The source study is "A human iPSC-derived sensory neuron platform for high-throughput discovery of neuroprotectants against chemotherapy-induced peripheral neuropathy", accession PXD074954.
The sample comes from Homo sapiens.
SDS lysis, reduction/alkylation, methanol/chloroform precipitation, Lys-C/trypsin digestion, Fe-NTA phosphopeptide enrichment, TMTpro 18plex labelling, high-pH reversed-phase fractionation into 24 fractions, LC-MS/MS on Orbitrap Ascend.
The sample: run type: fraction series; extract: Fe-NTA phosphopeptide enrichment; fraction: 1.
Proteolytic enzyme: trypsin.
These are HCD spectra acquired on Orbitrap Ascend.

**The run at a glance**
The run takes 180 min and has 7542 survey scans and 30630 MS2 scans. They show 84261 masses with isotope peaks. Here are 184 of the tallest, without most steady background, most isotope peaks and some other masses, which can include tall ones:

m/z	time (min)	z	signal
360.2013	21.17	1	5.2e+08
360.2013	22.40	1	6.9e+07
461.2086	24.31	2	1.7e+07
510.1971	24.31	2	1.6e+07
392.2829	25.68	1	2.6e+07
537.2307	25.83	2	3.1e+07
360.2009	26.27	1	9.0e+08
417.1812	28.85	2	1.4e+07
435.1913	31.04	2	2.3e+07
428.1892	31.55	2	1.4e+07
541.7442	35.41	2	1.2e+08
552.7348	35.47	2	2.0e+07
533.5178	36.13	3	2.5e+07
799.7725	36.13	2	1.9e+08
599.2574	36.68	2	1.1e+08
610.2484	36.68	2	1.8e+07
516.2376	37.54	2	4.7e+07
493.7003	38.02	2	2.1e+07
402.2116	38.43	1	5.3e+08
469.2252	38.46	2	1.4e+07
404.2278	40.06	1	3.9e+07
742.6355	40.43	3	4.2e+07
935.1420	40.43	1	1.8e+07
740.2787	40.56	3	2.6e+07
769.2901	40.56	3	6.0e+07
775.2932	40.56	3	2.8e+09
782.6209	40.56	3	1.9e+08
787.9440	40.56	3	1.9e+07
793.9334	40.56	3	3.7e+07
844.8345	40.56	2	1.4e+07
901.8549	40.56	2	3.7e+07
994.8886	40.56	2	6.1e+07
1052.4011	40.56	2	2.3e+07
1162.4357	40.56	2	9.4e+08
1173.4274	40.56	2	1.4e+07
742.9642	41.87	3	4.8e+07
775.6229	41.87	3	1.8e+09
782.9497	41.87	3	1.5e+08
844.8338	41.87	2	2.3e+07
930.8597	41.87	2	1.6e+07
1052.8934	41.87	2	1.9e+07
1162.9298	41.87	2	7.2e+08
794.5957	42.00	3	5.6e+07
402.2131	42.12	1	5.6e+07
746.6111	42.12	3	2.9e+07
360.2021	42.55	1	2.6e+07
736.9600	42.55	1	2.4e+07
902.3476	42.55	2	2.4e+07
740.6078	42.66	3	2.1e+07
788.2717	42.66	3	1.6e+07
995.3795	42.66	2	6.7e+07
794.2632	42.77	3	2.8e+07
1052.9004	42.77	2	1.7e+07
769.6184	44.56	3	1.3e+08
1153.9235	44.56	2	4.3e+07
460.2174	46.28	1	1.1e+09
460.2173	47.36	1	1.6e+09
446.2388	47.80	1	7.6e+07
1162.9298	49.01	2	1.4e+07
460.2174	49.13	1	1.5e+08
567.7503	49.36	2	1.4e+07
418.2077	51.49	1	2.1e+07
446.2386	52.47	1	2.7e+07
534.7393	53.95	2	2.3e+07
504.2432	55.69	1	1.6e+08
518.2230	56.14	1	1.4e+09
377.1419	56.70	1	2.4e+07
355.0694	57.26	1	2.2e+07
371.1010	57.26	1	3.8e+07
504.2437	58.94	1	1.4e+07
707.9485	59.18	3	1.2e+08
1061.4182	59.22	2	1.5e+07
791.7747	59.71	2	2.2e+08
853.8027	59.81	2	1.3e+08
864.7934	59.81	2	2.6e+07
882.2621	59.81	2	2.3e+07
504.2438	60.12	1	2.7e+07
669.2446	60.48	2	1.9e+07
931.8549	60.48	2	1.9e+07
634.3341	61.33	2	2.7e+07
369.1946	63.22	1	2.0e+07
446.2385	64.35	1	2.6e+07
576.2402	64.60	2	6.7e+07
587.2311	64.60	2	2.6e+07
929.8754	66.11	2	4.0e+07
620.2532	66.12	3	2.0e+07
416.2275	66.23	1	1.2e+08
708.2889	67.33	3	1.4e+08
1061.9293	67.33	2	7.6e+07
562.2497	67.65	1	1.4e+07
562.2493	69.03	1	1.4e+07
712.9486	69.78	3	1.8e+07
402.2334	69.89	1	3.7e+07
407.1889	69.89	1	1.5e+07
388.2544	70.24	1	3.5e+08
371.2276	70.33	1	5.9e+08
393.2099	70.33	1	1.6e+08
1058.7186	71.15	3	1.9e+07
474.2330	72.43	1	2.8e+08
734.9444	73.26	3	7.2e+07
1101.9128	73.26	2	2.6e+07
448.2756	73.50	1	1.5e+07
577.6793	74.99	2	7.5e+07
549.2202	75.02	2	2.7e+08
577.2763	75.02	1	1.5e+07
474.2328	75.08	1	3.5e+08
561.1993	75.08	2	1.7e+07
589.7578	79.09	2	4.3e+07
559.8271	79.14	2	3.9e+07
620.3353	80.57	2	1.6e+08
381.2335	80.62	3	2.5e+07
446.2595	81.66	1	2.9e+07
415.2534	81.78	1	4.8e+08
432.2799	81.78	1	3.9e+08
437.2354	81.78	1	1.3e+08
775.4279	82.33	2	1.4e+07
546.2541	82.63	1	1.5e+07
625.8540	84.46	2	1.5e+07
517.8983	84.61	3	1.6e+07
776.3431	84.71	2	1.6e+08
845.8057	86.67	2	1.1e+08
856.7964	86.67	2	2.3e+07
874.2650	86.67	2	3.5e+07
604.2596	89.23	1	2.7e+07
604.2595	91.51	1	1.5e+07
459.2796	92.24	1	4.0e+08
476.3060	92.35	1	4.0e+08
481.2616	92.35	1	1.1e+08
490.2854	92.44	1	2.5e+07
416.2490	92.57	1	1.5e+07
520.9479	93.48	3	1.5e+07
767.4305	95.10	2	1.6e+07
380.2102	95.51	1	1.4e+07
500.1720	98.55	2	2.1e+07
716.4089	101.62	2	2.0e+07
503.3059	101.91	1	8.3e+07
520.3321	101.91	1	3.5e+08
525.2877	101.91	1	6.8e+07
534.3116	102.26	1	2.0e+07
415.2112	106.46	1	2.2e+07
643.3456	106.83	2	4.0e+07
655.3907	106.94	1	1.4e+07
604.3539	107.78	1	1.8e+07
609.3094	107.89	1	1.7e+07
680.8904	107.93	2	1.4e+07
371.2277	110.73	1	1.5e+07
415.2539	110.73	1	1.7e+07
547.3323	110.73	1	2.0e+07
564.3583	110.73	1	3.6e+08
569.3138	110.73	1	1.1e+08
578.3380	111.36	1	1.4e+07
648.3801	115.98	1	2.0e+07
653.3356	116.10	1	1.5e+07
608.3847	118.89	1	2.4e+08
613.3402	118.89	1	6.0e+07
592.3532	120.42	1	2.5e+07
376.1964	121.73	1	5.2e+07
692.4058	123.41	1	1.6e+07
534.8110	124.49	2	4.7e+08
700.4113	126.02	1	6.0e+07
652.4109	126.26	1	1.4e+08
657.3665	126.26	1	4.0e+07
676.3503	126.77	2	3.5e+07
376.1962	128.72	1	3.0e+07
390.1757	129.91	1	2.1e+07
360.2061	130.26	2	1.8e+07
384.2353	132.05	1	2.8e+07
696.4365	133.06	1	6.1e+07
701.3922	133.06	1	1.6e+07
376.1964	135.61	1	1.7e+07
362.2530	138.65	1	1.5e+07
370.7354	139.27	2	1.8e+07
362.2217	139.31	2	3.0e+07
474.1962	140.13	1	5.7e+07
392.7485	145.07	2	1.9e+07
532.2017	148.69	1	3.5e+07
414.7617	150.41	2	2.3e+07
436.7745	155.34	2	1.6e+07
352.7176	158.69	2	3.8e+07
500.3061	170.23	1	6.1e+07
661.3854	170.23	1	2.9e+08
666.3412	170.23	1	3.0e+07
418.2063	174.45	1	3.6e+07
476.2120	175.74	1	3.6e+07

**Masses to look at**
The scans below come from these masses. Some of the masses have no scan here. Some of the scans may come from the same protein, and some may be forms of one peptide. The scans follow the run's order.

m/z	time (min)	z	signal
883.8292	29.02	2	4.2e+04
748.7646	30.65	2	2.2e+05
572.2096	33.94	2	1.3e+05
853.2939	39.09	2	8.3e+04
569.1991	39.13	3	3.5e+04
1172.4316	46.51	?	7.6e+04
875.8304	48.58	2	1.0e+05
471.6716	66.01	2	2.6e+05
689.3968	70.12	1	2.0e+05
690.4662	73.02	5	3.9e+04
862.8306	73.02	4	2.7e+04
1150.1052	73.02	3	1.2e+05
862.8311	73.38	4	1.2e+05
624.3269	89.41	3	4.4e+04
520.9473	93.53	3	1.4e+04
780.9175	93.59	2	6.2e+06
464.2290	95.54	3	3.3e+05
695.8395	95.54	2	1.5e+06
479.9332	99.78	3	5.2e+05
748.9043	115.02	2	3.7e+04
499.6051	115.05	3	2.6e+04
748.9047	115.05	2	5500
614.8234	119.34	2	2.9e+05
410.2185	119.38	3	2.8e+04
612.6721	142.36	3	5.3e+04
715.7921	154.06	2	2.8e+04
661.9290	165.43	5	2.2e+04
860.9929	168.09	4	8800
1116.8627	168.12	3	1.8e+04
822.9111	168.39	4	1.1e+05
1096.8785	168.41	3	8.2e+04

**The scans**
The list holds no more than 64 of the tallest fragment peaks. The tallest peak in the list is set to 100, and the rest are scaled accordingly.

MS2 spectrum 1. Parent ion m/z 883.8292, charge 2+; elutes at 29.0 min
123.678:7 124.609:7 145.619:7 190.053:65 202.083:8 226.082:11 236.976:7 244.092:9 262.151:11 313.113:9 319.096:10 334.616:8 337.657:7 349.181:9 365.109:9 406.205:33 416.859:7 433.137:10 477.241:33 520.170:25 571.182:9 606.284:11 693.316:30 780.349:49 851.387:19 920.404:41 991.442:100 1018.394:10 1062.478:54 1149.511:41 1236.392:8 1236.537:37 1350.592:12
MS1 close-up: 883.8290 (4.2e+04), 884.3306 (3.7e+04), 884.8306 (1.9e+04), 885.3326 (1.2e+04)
Rank 1: [Acetyl]-M[Oxidation]ENSSAAS[Phospho]ASSEAGSSR
Match confidence: near certain
Fragment annotation: 190.053 b1, 202.083 int. NS, 226.082 int. EN-H2O, 244.092 int. EN, 262.151 y2, 319.096 b2, 349.181 y3, 406.205 y4, 433.137 b3, 477.241 y5, 520.170 b4, 606.284 y6, 693.316 y7, 780.349 y8, 851.387 y9, 920.404 y10-H3PO4, 991.442 y11-H3PO4, 1062.478 y12-H3PO4, 1149.511 y13-H3PO4, 1236.537 y14-H3PO4, 1350.592 y15-H3PO4

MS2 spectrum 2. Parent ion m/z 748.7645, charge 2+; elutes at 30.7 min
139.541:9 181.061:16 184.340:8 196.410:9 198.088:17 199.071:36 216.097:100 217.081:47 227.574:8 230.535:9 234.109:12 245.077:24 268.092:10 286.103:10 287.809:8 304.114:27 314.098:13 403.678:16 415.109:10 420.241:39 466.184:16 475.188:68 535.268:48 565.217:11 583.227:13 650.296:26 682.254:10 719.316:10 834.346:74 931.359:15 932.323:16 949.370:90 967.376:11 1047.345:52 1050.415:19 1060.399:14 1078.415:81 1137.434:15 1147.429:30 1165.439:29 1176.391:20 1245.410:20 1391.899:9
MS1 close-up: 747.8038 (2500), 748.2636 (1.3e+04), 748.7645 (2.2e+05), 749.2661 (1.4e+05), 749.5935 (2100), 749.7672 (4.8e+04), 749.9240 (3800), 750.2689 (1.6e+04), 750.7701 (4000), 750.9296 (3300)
Rank 1: [TMTpro]-DDDS[Phospho]DDESQS
Match confidence: near certain
Fragment annotation: 216.097 y2-H2O, 217.081 y2-NH3, 234.109 y2, 245.077 int. DE, 304.114 y3-NH3, 420.241 b1, 535.268 b2, 650.296 b3, 719.316 b4-H3PO4, 834.346 b5-H3PO4, 932.323 b5, 949.370 b6-H3PO4, 1047.345 b6, 1078.415 b7-H3PO4, 1165.439 b8-H3PO4, 1176.391 b7, 1245.410 b8-H2O

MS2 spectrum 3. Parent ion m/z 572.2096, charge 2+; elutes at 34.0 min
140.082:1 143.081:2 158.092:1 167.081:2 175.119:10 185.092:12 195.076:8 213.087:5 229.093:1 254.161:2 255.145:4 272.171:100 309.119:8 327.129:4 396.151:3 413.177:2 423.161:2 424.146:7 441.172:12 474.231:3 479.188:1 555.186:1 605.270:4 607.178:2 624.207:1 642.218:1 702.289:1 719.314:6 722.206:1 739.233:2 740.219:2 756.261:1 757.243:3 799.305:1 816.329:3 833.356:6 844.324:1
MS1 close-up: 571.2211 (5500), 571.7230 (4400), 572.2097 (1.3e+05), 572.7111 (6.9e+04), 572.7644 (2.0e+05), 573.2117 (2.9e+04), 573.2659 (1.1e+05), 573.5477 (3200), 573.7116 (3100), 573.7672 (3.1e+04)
Rank 1: [Acetyl]-S[Phospho]TNNMSDPR
Match confidence: likely
Alternative assignments: [Acetyl]-ST[Phospho]NNMSDPR - long shot
Same sequence; the site is what is uncertain.
Fragment annotation under the best match: 158.092 y1-NH3, 175.119 y1, 213.087 b2-H3PO4, 229.093 int. NN, 254.161 y2-H2O, 255.145 y2-NH3, 272.171 y2, 327.129 b3-H3PO4, 441.172 b4-H3PO4, 474.231 y4, 605.270 y5, 702.289 y6-NH3, 719.314 y6, 816.329 y7-NH3, 833.356 y7

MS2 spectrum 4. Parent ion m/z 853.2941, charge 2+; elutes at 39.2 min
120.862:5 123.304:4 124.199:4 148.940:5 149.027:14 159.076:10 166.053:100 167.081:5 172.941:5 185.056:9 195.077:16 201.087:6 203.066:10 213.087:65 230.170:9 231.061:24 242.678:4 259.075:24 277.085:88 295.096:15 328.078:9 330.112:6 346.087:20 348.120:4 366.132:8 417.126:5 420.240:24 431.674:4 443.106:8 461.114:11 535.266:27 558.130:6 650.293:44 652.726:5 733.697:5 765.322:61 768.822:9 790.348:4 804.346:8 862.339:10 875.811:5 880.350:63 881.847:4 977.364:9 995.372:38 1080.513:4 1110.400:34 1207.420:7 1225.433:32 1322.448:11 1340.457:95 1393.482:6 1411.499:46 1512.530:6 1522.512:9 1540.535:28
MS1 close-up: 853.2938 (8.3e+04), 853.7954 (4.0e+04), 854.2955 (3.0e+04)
Rank 1: [TMTpro]-DDDDDDDDDAEM[Oxidation]
Match confidence: near certain
Fragment annotation: 166.053 y1, 201.087 int. AE, 203.066 int. DD-CO, 231.061 int. DD, 277.085 y2-H2O, 295.096 y2, 346.087 int. DDD, 348.120 y3-H2O, 366.132 y3, 417.126 int. DDDA, 420.240 b1, 461.114 int. DDDD, 535.266 b2, 650.293 b3, 765.322 b4, 862.339 b5-H2O, 880.350 b5, 977.364 b6-H2O, 995.372 b6, 1110.400 b7, 1207.420 b8-H2O, 1225.433 b8, 1322.448 b9-H2O, 1340.457 b9, 1393.482 b10-H2O, 1411.499 b10, 1512.530 a11, 1522.512 b11-H2O, 1540.535 b11

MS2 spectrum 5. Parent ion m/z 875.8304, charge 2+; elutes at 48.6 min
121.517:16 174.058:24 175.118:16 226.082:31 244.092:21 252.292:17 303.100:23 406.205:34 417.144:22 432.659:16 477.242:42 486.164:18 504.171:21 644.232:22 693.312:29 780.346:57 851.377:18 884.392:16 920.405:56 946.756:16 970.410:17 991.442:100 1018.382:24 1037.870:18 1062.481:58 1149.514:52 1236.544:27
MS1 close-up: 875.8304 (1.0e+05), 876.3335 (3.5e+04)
Relative to scan 1, this peptide measures about 16.00 Da lighter. The peaks in common include that scan's y4, y5, y7, y8 and y9. Shifted by that mass: that scan's b1 to 174.058, b2 to 303.100, b3 to 417.144, b4 to 504.171.
Rank 1: [Acetyl]-MENSSAAS[Phospho]ASSEAGSSR
Match confidence: very likely
Fragment annotation: 174.058 b1, 175.118 y1, 226.082 int. EN-H2O, 244.092 int. EN, 303.100 b2, 406.205 y4, 417.144 b3, 477.242 y5, 486.164 b4-H2O, 504.171 b4, 644.232 b6-H2O, 693.312 y7, 780.346 y8, 851.377 y9, 920.405 y10-H3PO4, 991.442 y11-H3PO4, 1018.382 y10, 1062.481 y12-H3PO4, 1149.514 y13-H3PO4, 1236.544 y14-H3PO4

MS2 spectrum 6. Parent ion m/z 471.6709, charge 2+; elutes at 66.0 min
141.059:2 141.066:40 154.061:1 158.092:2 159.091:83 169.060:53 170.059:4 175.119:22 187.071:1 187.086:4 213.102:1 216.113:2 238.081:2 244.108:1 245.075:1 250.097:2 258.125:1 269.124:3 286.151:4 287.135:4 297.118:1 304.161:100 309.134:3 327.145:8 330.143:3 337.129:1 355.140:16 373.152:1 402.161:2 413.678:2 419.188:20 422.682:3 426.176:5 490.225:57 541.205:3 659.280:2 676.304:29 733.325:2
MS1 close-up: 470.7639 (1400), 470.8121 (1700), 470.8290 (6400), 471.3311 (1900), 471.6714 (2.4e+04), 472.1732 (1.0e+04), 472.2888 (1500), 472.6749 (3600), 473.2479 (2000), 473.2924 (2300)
Rank 1: [Acetyl]-S[Phospho]GWADER
Match confidence: near certain
Fragment annotation: 158.092 y1-NH3, 159.091 imm W, 169.060 b2-H3PO4, 175.119 y1, 187.071 int. AD, 216.113 int. GW-CO, 244.108 int. GW, 245.075 int. DE, 258.125 int. WA, 286.151 y2-H2O, 287.135 y2-NH3, 304.161 y2, 330.143 y5-NH3²⁺, 355.140 b3-H3PO4, 373.152 int. WAD, 402.161 y3-NH3, 419.188 y3, 422.682 precursor-H3PO4²⁺, 426.176 b4-H3PO4, 490.225 y4, 541.205 b5-H3PO4, 659.280 y5-NH3, 676.304 y5, 733.325 y6

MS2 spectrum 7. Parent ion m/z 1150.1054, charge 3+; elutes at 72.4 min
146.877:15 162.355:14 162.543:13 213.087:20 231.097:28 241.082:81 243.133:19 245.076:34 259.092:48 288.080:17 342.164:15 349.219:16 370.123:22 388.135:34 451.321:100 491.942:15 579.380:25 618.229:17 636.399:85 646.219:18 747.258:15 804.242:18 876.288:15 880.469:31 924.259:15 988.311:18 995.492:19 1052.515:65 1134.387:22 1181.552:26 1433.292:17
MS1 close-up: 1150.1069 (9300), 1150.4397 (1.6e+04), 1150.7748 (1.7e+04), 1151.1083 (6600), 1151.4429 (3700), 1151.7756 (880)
Rank 1: TEEEEEEEEEEEEDDEEEEGDDEGQK[TMTpro]
Match confidence: very likely
Fragment annotation: 213.087 b2-H2O, 231.097 b2, 241.082 int. EE-H2O, 245.076 int. ED, 259.092 int. EE, 288.080 int. GDD, 370.123 int. EEE-H2O, 388.135 int. EEE, 451.321 y1, 579.380 y2, 618.229 b5, 636.399 y3, 747.258 b6, 880.469 y5, 995.492 y6, 1052.515 y7, 1134.387 b9, 1181.552 y8

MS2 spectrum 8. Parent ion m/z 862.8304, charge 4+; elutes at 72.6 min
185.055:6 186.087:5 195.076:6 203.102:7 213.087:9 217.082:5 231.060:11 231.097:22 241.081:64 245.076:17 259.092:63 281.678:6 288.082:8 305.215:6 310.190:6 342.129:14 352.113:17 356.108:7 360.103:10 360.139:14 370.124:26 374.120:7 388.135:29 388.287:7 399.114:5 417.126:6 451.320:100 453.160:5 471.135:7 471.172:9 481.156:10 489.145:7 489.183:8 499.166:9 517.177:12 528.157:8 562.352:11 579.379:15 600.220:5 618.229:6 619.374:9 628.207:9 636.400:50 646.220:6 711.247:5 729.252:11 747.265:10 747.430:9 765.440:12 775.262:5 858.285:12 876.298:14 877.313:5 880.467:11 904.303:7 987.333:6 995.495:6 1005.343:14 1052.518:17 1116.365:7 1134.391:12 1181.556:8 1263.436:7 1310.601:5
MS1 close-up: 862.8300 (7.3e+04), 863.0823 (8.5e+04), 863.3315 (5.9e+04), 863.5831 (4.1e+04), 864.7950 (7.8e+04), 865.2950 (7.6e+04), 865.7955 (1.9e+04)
The same neutral mass as scan 7, in a different charge state and at about the same time. Shared peaks include that scan's b9, y1, y2, y3, y5, y6, y7 and y8.
Rank 1: TEEEEEEEEEEEEDDEEEEGDDEGQK[TMTpro]
Match confidence: near certain
Fragment annotation: 186.087 int. GQ, 203.102 a2, 213.087 b2-H2O, 217.082 int. ED-CO, 231.060 int. DD, 231.097 b2, 241.081 int. EE-H2O, 245.076 int. ED, 259.092 int. EE, 281.678 y2-NH3²⁺, 288.082 int. GDD, 305.215 tag ion, 310.190 y3-NH3²⁺, 342.129 b3-H2O, 356.108 int. EED-H2O, 360.103 int. EDD, 360.139 b3, 370.124 int. EEE-H2O, 374.120 int. EED, 388.135 int. EEE, 417.126 int. EGDD, 451.320 y1, 471.172 b4-H2O, 489.145 int. EEDD, 489.183 b4, 517.177 int. EEEE, 562.352 y2-NH3, 579.379 y2, 600.220 b5-H2O, 618.229 b5, 619.374 y3-NH3, 636.400 y3, 729.252 b6-H2O, 747.265 b6, 747.430 y4-H2O, 765.440 y4, 876.298 b7, 880.467 y5, 987.333 b8-H2O, 995.495 y6, 1005.343 b8, 1052.518 y7, 1134.391 b9, 1181.556 y8, 1263.436 b10, 1310.601 y9

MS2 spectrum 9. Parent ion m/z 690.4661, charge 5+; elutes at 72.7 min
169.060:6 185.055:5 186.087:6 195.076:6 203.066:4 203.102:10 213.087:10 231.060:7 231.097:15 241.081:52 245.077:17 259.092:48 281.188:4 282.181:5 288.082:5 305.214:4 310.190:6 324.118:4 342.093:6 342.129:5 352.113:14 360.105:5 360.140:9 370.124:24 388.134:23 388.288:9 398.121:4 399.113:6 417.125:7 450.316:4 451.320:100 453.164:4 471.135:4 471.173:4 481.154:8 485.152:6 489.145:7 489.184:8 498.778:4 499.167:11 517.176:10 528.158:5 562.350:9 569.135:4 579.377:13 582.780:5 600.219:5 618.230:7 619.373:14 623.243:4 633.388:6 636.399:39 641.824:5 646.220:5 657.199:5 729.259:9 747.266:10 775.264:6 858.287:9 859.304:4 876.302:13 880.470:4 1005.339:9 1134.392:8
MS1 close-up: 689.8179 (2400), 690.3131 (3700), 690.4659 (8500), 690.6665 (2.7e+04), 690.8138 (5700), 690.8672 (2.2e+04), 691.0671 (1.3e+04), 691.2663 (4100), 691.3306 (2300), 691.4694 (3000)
Same neutral mass as scan 7, in a different charge state and at about the same time. The peaks in common include that scan's b2, b5, b6, b9, y1, y2, y3 and y5.
Rank 1: TEEEEEEEEEEEEDDEEEEGDDEGQK[TMTpro]
Match confidence: very likely
Fragment annotation: 186.087 int. GQ, 203.066 int. DD-CO, 203.102 a2, 213.087 b2-H2O, 231.060 int. DD, 231.097 b2, 241.081 int. EE-H2O, 245.077 int. ED, 259.092 int. EE, 288.082 int. GDD, 305.214 tag ion, 310.190 y3-NH3²⁺, 342.093 int. EDD-H2O, 342.129 b3-H2O, 360.105 int. EDD, 360.140 b3, 370.124 int. EEE-H2O, 388.134 int. EEE, 417.125 int. EGDD, 451.320 y1, 471.173 b4-H2O, 489.145 int. EEDD, 489.184 b4, 517.176 int. EEEE, 562.350 y2-NH3, 579.377 y2, 600.219 b5-H2O, 618.230 b5, 619.373 y3-NH3, 636.399 y3, 729.259 b6-H2O, 747.266 b6, 876.302 b7, 880.470 y5, 1134.392 b9

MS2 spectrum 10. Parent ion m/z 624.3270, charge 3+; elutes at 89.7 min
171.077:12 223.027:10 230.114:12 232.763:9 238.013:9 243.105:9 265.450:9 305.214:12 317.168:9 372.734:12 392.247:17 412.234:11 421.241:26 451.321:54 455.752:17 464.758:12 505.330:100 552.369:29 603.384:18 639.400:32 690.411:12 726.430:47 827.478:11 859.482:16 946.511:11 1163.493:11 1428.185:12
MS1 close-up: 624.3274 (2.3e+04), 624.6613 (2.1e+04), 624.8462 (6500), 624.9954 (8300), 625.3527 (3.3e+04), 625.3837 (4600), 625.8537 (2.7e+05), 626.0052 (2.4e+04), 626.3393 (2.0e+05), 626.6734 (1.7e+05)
Rank 1: [TMTpro]-SLPS[Phospho]TSSTSSTK[TMTpro]
Match confidence: toss-up
Alternative assignments: [TMTpro]-SLPST[Phospho]SSTSSTK[TMTpro] - long shot; [TMTpro]-SLPSTS[Phospho]STSSTK[TMTpro] - long shot; [TMTpro]-SLPSTSS[Phospho]TSSTK[TMTpro] - long shot
Same sequence; the site is what is uncertain.
Fragment annotation under the best match: 305.214 tag ion, 392.247 b1, 451.321 y1, 505.330 b2, 552.369 y2, 639.400 y3, 726.430 y4, 827.478 y5, 859.482 b6-H3PO4, 946.511 b7-H3PO4

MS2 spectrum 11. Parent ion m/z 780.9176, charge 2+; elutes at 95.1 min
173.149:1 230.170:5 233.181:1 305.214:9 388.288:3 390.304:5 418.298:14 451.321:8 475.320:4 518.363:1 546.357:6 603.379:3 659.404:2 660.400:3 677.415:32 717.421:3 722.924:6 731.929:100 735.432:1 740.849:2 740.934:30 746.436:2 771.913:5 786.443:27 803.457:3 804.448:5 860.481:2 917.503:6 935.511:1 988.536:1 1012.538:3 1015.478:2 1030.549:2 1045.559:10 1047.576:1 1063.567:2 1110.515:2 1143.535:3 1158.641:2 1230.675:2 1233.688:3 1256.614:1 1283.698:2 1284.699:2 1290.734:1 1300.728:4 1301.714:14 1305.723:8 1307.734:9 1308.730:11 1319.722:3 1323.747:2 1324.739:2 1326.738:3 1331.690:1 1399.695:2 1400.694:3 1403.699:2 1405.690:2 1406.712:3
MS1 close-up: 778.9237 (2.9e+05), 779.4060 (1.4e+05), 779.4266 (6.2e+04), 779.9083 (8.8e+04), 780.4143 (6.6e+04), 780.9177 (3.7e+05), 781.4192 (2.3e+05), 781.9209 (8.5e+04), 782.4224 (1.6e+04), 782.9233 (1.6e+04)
Rank 1: [TMTpro]-LGAGGGS[Phospho]PEK[TMTpro]
Match confidence: near certain
Fragment annotation: 305.214 tag ion, 390.304 a1, 418.298 b1, 451.321 y1, 475.320 b2, 518.363 a3, 546.357 b3, 603.379 b4, 659.404 y3-H2O, 660.400 b5, 677.415 y3, 717.421 b6, 731.929 precursor-H3PO4²⁺, 746.436 y4-H3PO4, 771.913 precursor-H2O²⁺, 786.443 b7-H3PO4, 803.457 y5-H3PO4, 860.481 y6-H3PO4, 917.503 y7-H3PO4, 988.536 y8-H3PO4, 1012.538 b9-H3PO4, 1015.478 y7, 1045.559 y9-H3PO4, 1110.515 b9, 1143.535 y9

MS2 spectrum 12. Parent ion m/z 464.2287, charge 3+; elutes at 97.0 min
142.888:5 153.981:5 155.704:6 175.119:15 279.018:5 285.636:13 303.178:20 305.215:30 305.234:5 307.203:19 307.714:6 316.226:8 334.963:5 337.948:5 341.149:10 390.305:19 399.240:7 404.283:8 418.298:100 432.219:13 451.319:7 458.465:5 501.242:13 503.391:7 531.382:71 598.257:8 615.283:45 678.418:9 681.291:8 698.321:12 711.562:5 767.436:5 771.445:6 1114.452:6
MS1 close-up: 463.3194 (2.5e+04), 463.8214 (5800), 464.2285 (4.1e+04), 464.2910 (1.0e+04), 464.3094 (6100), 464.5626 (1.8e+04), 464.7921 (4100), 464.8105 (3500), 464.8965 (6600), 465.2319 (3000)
Rank 1: [TMTpro]-LLM[Oxidation]NS[Phospho]EQR
Match confidence: near certain
Fragment annotation: 175.119 y1, 303.178 y2, 305.215 tag ion, 390.305 a1, 418.298 b1, 432.219 y3, 501.242 y4-H3PO4, 503.391 a2, 531.382 b2, 615.283 y5-H3PO4, 678.418 b3

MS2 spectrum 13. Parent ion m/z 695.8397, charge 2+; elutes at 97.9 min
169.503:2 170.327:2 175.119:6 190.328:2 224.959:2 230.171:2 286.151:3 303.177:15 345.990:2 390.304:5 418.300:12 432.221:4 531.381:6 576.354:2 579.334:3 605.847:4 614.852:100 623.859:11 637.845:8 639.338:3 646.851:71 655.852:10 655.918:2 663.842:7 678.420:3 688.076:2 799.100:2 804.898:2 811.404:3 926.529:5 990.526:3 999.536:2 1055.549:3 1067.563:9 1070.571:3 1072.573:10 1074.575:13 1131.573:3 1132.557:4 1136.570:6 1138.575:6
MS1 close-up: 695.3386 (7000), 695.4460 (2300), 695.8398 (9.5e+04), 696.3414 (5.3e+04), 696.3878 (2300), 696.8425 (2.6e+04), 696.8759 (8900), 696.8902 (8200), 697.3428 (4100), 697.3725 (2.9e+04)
Same neutral mass as scan 12, in a different charge state. Recurring here: scan 12's b1, b2, b3, y1, y2 and y3.
Rank 1: [TMTpro]-LLM[Oxidation]NS[Phospho]EQR
Match confidence: near certain
Fragment annotation: 175.119 y1, 286.151 y2-NH3, 303.177 y2, 390.304 a1, 418.300 b1, 432.221 y3, 531.381 b2, 646.851 precursor-H3PO4²⁺, 663.842 precursor-CH4SO²⁺, 678.420 b3, 990.526 b6-H3PO4

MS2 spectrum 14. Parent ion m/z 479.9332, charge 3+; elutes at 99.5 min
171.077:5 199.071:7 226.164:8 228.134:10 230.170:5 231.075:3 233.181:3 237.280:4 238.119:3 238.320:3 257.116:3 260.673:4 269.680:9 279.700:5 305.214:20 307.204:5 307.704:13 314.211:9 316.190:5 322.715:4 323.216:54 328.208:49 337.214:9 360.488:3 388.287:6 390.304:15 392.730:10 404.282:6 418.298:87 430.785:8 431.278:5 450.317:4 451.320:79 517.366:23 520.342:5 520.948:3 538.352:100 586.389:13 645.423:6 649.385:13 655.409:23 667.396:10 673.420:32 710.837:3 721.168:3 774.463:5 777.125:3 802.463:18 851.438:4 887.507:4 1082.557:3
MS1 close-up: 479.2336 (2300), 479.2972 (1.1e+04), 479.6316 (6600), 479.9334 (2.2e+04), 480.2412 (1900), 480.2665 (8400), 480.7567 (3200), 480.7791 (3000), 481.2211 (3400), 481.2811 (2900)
Rank 1: [TMTpro]-LVS[Phospho]SESK[TMTpro]
Match confidence: likely
Alternative assignments: [TMTpro]-LVSS[Phospho]ESK[TMTpro] - long shot
Same sequence; the site is what is uncertain.
Fragment annotation under the best match: 226.164 y1²⁺, 260.673 y2-H2O²⁺, 269.680 y2²⁺, 305.214 tag ion, 390.304 a1, 418.298 b1, 451.320 y1, 517.366 b2, 520.342 y2-H2O, 538.352 y2, 586.389 b3-H3PO4, 649.385 y3-H2O, 667.396 y3, 673.420 b4-H3PO4, 802.463 b5-H3PO4

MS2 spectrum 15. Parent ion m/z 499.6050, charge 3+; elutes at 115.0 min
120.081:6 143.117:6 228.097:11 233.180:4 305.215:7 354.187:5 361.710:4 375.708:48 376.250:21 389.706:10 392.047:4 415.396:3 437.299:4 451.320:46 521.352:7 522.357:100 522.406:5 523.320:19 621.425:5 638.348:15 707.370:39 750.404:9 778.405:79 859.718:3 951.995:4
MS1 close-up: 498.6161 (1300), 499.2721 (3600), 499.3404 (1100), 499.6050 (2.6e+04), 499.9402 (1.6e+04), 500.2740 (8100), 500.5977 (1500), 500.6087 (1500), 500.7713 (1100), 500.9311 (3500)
Rank 1: [TMTpro]-AFDS[Phospho]AVAK[TMTpro]
Match confidence: near certain
Fragment annotation: 120.081 imm F, 305.215 tag ion, 376.250 b1, 451.320 y1, 522.357 y2, 523.320 b2, 621.425 y3, 638.348 b3, 707.370 b4-H3PO4, 778.405 b5-H3PO4

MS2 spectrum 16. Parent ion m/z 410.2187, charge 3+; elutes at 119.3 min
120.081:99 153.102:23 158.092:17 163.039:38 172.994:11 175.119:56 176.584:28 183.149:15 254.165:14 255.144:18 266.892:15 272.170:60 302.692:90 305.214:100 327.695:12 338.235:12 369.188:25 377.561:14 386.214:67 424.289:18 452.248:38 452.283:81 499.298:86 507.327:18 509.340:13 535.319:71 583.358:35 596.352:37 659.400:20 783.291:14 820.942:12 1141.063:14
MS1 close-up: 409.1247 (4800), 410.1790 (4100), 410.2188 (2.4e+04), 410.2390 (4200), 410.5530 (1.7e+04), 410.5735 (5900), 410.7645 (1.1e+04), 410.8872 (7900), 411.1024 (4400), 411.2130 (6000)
Rank 1: [TMTpro]-FT[Phospho]PLNPR
Match confidence: near certain
Fragment annotation: 120.081 imm F, 158.092 y1-NH3, 175.119 y1, 255.144 y2-NH3, 272.170 y2, 305.214 tag ion, 369.188 y3-NH3, 377.561 precursor-H3PO4³⁺, 386.214 y3, 424.289 a1, 452.283 b1, 499.298 y4, 535.319 b2-H3PO4, 596.352 y5

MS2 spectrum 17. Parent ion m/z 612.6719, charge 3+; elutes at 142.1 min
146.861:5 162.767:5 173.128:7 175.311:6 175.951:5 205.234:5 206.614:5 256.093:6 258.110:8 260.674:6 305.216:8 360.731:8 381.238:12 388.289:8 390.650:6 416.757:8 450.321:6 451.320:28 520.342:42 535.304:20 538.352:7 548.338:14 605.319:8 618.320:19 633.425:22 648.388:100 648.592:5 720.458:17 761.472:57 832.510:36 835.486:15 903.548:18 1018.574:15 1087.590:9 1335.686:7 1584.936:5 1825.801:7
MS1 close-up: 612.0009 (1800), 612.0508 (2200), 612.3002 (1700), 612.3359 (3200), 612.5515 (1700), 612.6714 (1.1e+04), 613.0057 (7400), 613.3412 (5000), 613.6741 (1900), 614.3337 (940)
Rank 1: [TMTpro]-TELLAADSLS[Phospho]K[TMTpro]
Match confidence: near certain
Fragment annotation: 258.110 int. AAD, 260.674 y2-H3PO4²⁺, 305.216 tag ion, 360.731 y4-H3PO4²⁺, 451.320 y1, 520.342 y2-H3PO4, 535.304 b2, 618.320 y2, 633.425 y3-H3PO4, 648.388 b3, 720.458 y4-H3PO4, 761.472 b4, 832.510 b5, 835.486 y5-H3PO4, 903.548 b6, 1018.574 b7, 1087.590 b8-H2O

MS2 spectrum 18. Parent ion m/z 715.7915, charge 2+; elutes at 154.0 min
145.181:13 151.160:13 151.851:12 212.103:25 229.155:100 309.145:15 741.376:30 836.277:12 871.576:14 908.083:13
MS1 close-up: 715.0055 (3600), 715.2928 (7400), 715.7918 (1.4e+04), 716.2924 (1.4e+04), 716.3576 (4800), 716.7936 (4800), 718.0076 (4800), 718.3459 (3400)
Rank 1: unidentified

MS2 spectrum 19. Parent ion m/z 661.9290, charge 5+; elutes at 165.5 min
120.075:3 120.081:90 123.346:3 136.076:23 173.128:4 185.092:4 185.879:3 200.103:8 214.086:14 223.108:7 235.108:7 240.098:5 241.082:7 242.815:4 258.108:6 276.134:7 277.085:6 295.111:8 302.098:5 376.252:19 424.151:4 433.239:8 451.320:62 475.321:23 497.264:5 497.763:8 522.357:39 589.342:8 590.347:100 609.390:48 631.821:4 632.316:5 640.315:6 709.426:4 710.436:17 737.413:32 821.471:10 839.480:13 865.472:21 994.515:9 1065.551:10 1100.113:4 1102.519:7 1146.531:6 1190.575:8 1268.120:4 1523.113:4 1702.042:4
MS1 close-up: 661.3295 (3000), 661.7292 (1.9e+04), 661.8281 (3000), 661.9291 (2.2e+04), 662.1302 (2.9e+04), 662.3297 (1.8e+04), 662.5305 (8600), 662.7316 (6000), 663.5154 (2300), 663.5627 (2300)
Rank 1: [TMTpro]-AVDFQEAQSYADDNSLLFM[Oxidation]ETSAK[TMTpro] at M+1
Match confidence: very likely
Alternative assignments: [TMTpro]-AVDFQEAQSYADDN[Deamidated]SLLFM[Oxidation]ETSAK[TMTpro] - long shot
The extra dalton could be deamidation or an isotope peak.
Fragment annotation under the best match: 120.081 imm F, 136.076 imm Y, 200.103 int. AQ, 235.108 int. YA, 240.098 int. QE-H2O, 258.108 int. QE, 276.134 int. FQ, 277.085 int. M[Oxidation]E, 295.111 int. FM[Oxidation], 302.098 int. ADD, 376.252 b1, 424.151 int. FM[Oxidation]E, 451.320 y1, 475.321 b2, 522.357 y2, 590.347 b3, 609.390 y3, 710.436 y4, 737.413 b4, 821.471 y5-H2O, 839.480 y5, 865.472 b5, 994.515 b6, 1065.551 b7

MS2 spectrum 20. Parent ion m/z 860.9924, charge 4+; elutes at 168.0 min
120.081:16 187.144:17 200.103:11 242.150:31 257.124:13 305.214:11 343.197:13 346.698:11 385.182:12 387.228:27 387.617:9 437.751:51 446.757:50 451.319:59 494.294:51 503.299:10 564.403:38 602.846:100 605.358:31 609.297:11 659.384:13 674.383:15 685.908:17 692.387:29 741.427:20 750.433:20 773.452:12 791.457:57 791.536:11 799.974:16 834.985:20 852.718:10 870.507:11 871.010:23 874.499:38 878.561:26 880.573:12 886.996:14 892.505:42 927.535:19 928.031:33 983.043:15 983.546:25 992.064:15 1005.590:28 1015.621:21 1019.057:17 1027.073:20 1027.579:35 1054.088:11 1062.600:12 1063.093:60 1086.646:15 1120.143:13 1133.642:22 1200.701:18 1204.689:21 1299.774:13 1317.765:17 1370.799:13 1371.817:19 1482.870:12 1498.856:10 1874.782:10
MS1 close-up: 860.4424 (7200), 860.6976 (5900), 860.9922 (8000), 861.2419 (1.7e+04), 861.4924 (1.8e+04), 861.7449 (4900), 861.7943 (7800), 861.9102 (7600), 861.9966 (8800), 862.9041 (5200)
Rank 1: [TMTpro]-QTASVTLQAIAAQNAAVQAVNAHSNILK[TMTpro]
Match confidence: near certain
Fragment annotation: 200.103 int. QA, 242.150 int. LQ, 257.124 int. NAA, 305.214 tag ion, 343.197 int. TLQ, 385.182 int. AAQN, 451.319 y1, 564.403 y2, 605.358 b3, 674.383 b4-H2O, 685.908 y10²⁺, 692.387 b4, 741.427 y11-NH3²⁺, 773.452 b5-H2O, 791.457 b5, 791.536 y4, 834.985 y13²⁺, 870.507 y14²⁺, 874.499 b6-H2O, 878.561 y5, 892.505 b6, 927.535 y15²⁺, 928.031 y15²⁺ isotope, 983.043 y16-NH3²⁺, 983.546 y16-NH3²⁺ isotope, 1005.590 b7, 1015.621 y6, 1027.073 y17²⁺, 1027.579 y17²⁺ isotope, 1054.088 y18-NH3²⁺, 1062.600 y18²⁺, 1086.646 y7, 1133.642 b8, 1200.701 y8, 1204.689 b9, 1299.774 y9, 1317.765 b10, 1370.799 y10, 1498.856 y11

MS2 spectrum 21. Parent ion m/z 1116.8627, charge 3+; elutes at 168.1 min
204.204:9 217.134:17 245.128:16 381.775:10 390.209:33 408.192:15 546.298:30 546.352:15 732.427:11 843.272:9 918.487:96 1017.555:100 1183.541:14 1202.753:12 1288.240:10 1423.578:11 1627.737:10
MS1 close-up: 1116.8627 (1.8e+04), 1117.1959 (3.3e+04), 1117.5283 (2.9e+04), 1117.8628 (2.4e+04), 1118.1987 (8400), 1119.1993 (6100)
Rank 1: [TMTpro]-AVAGEADVPFYYASGSEFDEM[Oxidation]FVGVGASR
Match confidence: very likely
Fragment annotation: 245.128 y2-NH3, 390.209 y4, 408.192 int. PFY, 546.298 y6, 546.352 b3, 732.427 b5, 918.487 b7, 1017.555 b8, 1183.541 y11

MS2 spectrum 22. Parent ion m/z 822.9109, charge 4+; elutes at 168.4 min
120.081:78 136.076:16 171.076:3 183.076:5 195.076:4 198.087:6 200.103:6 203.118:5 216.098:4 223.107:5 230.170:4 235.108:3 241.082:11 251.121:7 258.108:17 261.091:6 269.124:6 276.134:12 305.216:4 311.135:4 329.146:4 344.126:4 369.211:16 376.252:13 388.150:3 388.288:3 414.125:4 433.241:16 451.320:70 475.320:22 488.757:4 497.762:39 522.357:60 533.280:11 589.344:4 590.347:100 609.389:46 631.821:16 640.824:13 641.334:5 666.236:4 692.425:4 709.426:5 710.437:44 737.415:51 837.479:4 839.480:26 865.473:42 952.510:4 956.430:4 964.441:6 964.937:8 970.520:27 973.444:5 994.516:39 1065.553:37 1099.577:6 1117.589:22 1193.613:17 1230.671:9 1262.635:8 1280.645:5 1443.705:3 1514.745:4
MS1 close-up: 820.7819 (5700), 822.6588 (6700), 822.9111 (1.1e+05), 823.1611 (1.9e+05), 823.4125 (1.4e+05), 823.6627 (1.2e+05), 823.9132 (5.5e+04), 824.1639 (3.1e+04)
Rank 1: [TMTpro]-AVDFQEAQSYADDNSLLFMETSAK[TMTpro]
Match confidence: near certain
Fragment annotation: 120.081 imm F, 136.076 imm Y, 198.087 int. QS-H2O, 200.103 int. AQ, 216.098 int. QS, 235.108 int. YA, 258.108 int. QE, 261.091 int. ME, 276.134 int. FQ, 305.216 tag ion, 311.135 int. QEA-H2O, 329.146 int. QEA, 376.252 b1, 451.320 y1, 475.320 b2, 522.357 y2, 590.347 b3, 609.389 y3, 692.425 y4-H2O, 709.426 a4, 710.437 y4, 737.415 b4, 837.479 a5, 839.480 y5, 865.473 b5, 952.510 y6-H2O, 970.520 y6, 994.516 b6, 1065.553 b7, 1099.577 y7-H2O, 1117.589 y7, 1193.613 b8, 1230.671 y8, 1262.635 b9-H2O, 1280.645 b9, 1443.705 b10, 1514.745 b11

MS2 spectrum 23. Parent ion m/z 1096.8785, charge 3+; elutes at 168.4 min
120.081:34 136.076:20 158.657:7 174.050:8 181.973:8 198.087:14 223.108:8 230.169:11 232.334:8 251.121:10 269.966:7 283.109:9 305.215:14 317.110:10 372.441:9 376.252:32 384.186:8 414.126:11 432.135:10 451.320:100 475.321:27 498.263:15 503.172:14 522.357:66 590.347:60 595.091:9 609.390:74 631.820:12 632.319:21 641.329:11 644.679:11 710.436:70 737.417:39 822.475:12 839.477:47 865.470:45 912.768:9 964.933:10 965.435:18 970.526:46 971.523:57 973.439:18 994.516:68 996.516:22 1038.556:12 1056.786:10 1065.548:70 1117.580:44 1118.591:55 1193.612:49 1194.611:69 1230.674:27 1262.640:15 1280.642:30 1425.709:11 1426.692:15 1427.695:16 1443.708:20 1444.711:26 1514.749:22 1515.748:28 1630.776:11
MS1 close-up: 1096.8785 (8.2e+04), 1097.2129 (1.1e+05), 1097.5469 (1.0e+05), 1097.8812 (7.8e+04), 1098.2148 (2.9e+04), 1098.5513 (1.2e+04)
Same neutral mass as scan 22, in a different charge state and at about the same time. The peaks in common include scan 22's y1, y2, y3, y4, y5, y6, y7 and y8.
Rank 1: [TMTpro]-AVDFQEAQSYADDNSLLFMETSAK[TMTpro]
Match confidence: near certain
Fragment annotation: 120.081 imm F, 136.076 imm Y, 305.215 tag ion, 317.110 int. DNS, 376.252 b1, 432.135 int. DDNS, 451.320 y1, 475.321 b2, 522.357 y2, 590.347 b3, 609.390 y3, 710.436 y4, 737.417 b4, 839.477 y5, 865.470 b5, 970.526 y6, 971.523 y6 isotope, 994.516 b6, 1065.548 b7, 1117.580 y7, 1118.591 y7 isotope, 1193.612 b8, 1194.611 b8 isotope, 1230.674 y8, 1262.640 b9-H2O, 1280.642 b9, 1425.709 b10-H2O, 1426.692 b10-NH3, 1427.695 b10-NH3 isotope, 1443.708 b10, 1444.711 b10 isotope, 1514.749 b11, 1515.748 b11 isotope

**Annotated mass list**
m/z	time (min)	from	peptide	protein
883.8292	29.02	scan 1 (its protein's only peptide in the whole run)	[Acetyl]-M[Oxidation]ENSSAAS[Phospho]ASSEAGSSR	CTIF (rests on one peptide)
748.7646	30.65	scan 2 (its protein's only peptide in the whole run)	[TMTpro]-DDDS[Phospho]DDESQS	UFL1 (rests on one peptide)
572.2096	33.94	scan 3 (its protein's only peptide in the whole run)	[Acetyl]-S[Phospho]TNNMSDPR (site uncertain)	WDR83OS (rests on one peptide)
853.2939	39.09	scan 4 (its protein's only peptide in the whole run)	[TMTpro]-DDDDDDDDDAEM[Oxidation]	C1orf174 (rests on one peptide)
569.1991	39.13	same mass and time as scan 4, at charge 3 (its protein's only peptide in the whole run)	[TMTpro]-DDDDDDDDDAEM[Oxidation]	C1orf174 (rests on one peptide)
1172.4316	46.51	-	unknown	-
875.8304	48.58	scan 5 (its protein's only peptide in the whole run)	[Acetyl]-MENSSAAS[Phospho]ASSEAGSSR	CTIF (rests on one peptide)
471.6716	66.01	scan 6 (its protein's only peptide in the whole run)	[Acetyl]-S[Phospho]GWADER	SRSF9 (rests on one peptide)
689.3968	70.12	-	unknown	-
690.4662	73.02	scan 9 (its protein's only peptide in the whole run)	TEEEEEEEEEEEEDDEEEEGDDEGQK[TMTpro]	ACIN1 (rests on one peptide)
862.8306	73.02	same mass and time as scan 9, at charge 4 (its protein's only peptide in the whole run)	TEEEEEEEEEEEEDDEEEEGDDEGQK[TMTpro]	ACIN1 (rests on one peptide)
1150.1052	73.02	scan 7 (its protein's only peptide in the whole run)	TEEEEEEEEEEEEDDEEEEGDDEGQK[TMTpro]	ACIN1 (rests on one peptide)
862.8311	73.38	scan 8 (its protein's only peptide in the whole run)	TEEEEEEEEEEEEDDEEEEGDDEGQK[TMTpro]	ACIN1 (rests on one peptide)
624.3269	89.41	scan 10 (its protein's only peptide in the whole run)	[TMTpro]-SLPS[Phospho]TSSTSSTK[TMTpro] (site uncertain)	NFIA (rests on one peptide)
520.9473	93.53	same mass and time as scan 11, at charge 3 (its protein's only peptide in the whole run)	[TMTpro]-LGAGGGS[Phospho]PEK[TMTpro]	STUB1 (rests on one peptide)
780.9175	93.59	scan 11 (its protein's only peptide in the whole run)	[TMTpro]-LGAGGGS[Phospho]PEK[TMTpro]	STUB1 (rests on one peptide)
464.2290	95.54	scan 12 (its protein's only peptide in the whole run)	[TMTpro]-LLM[Oxidation]NS[Phospho]EQR	CAMLG (rests on one peptide)
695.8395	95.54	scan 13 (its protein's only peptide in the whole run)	[TMTpro]-LLM[Oxidation]NS[Phospho]EQR	CAMLG (rests on one peptide)
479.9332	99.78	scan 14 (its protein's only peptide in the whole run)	[TMTpro]-LVS[Phospho]SESK[TMTpro] (site uncertain)	WFS1 (rests on one peptide)
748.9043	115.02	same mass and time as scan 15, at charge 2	[TMTpro]-AFDS[Phospho]AVAK[TMTpro]	IMMT
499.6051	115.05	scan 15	[TMTpro]-AFDS[Phospho]AVAK[TMTpro]	IMMT
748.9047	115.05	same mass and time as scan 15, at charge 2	[TMTpro]-AFDS[Phospho]AVAK[TMTpro]	IMMT
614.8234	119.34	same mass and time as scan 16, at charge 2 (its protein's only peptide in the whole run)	[TMTpro]-FT[Phospho]PLNPR	SPICE1 (rests on one peptide)
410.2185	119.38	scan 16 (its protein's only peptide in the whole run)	[TMTpro]-FT[Phospho]PLNPR	SPICE1 (rests on one peptide)
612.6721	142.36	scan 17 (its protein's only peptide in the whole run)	[TMTpro]-TELLAADSLS[Phospho]K[TMTpro]	DAGLA (rests on one peptide)
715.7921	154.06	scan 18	unknown	-
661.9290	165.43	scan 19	[TMTpro]-AVDFQEAQSYADDNSLLFM[Oxidation]ETSAK[TMTpro] at M+1	RAB5A
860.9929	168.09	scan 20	[TMTpro]-QTASVTLQAIAAQNAAVQAVNAHSNILK[TMTpro]	IMMT
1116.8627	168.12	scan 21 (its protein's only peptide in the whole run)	[TMTpro]-AVAGEADVPFYYASGSEFDEM[Oxidation]FVGVGASR	YME1L1 (rests on one peptide)
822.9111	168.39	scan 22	[TMTpro]-AVDFQEAQSYADDNSLLFMETSAK[TMTpro]	RAB5A
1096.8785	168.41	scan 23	[TMTpro]-AVDFQEAQSYADDNSLLFMETSAK[TMTpro]	RAB5A

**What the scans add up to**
- Scans 15 and 20: 2 peptides of MICOS complex subunit MIC60 (IMMT, Q16891). These scans cover residues 230-257 and 444-451 of its 758 residues.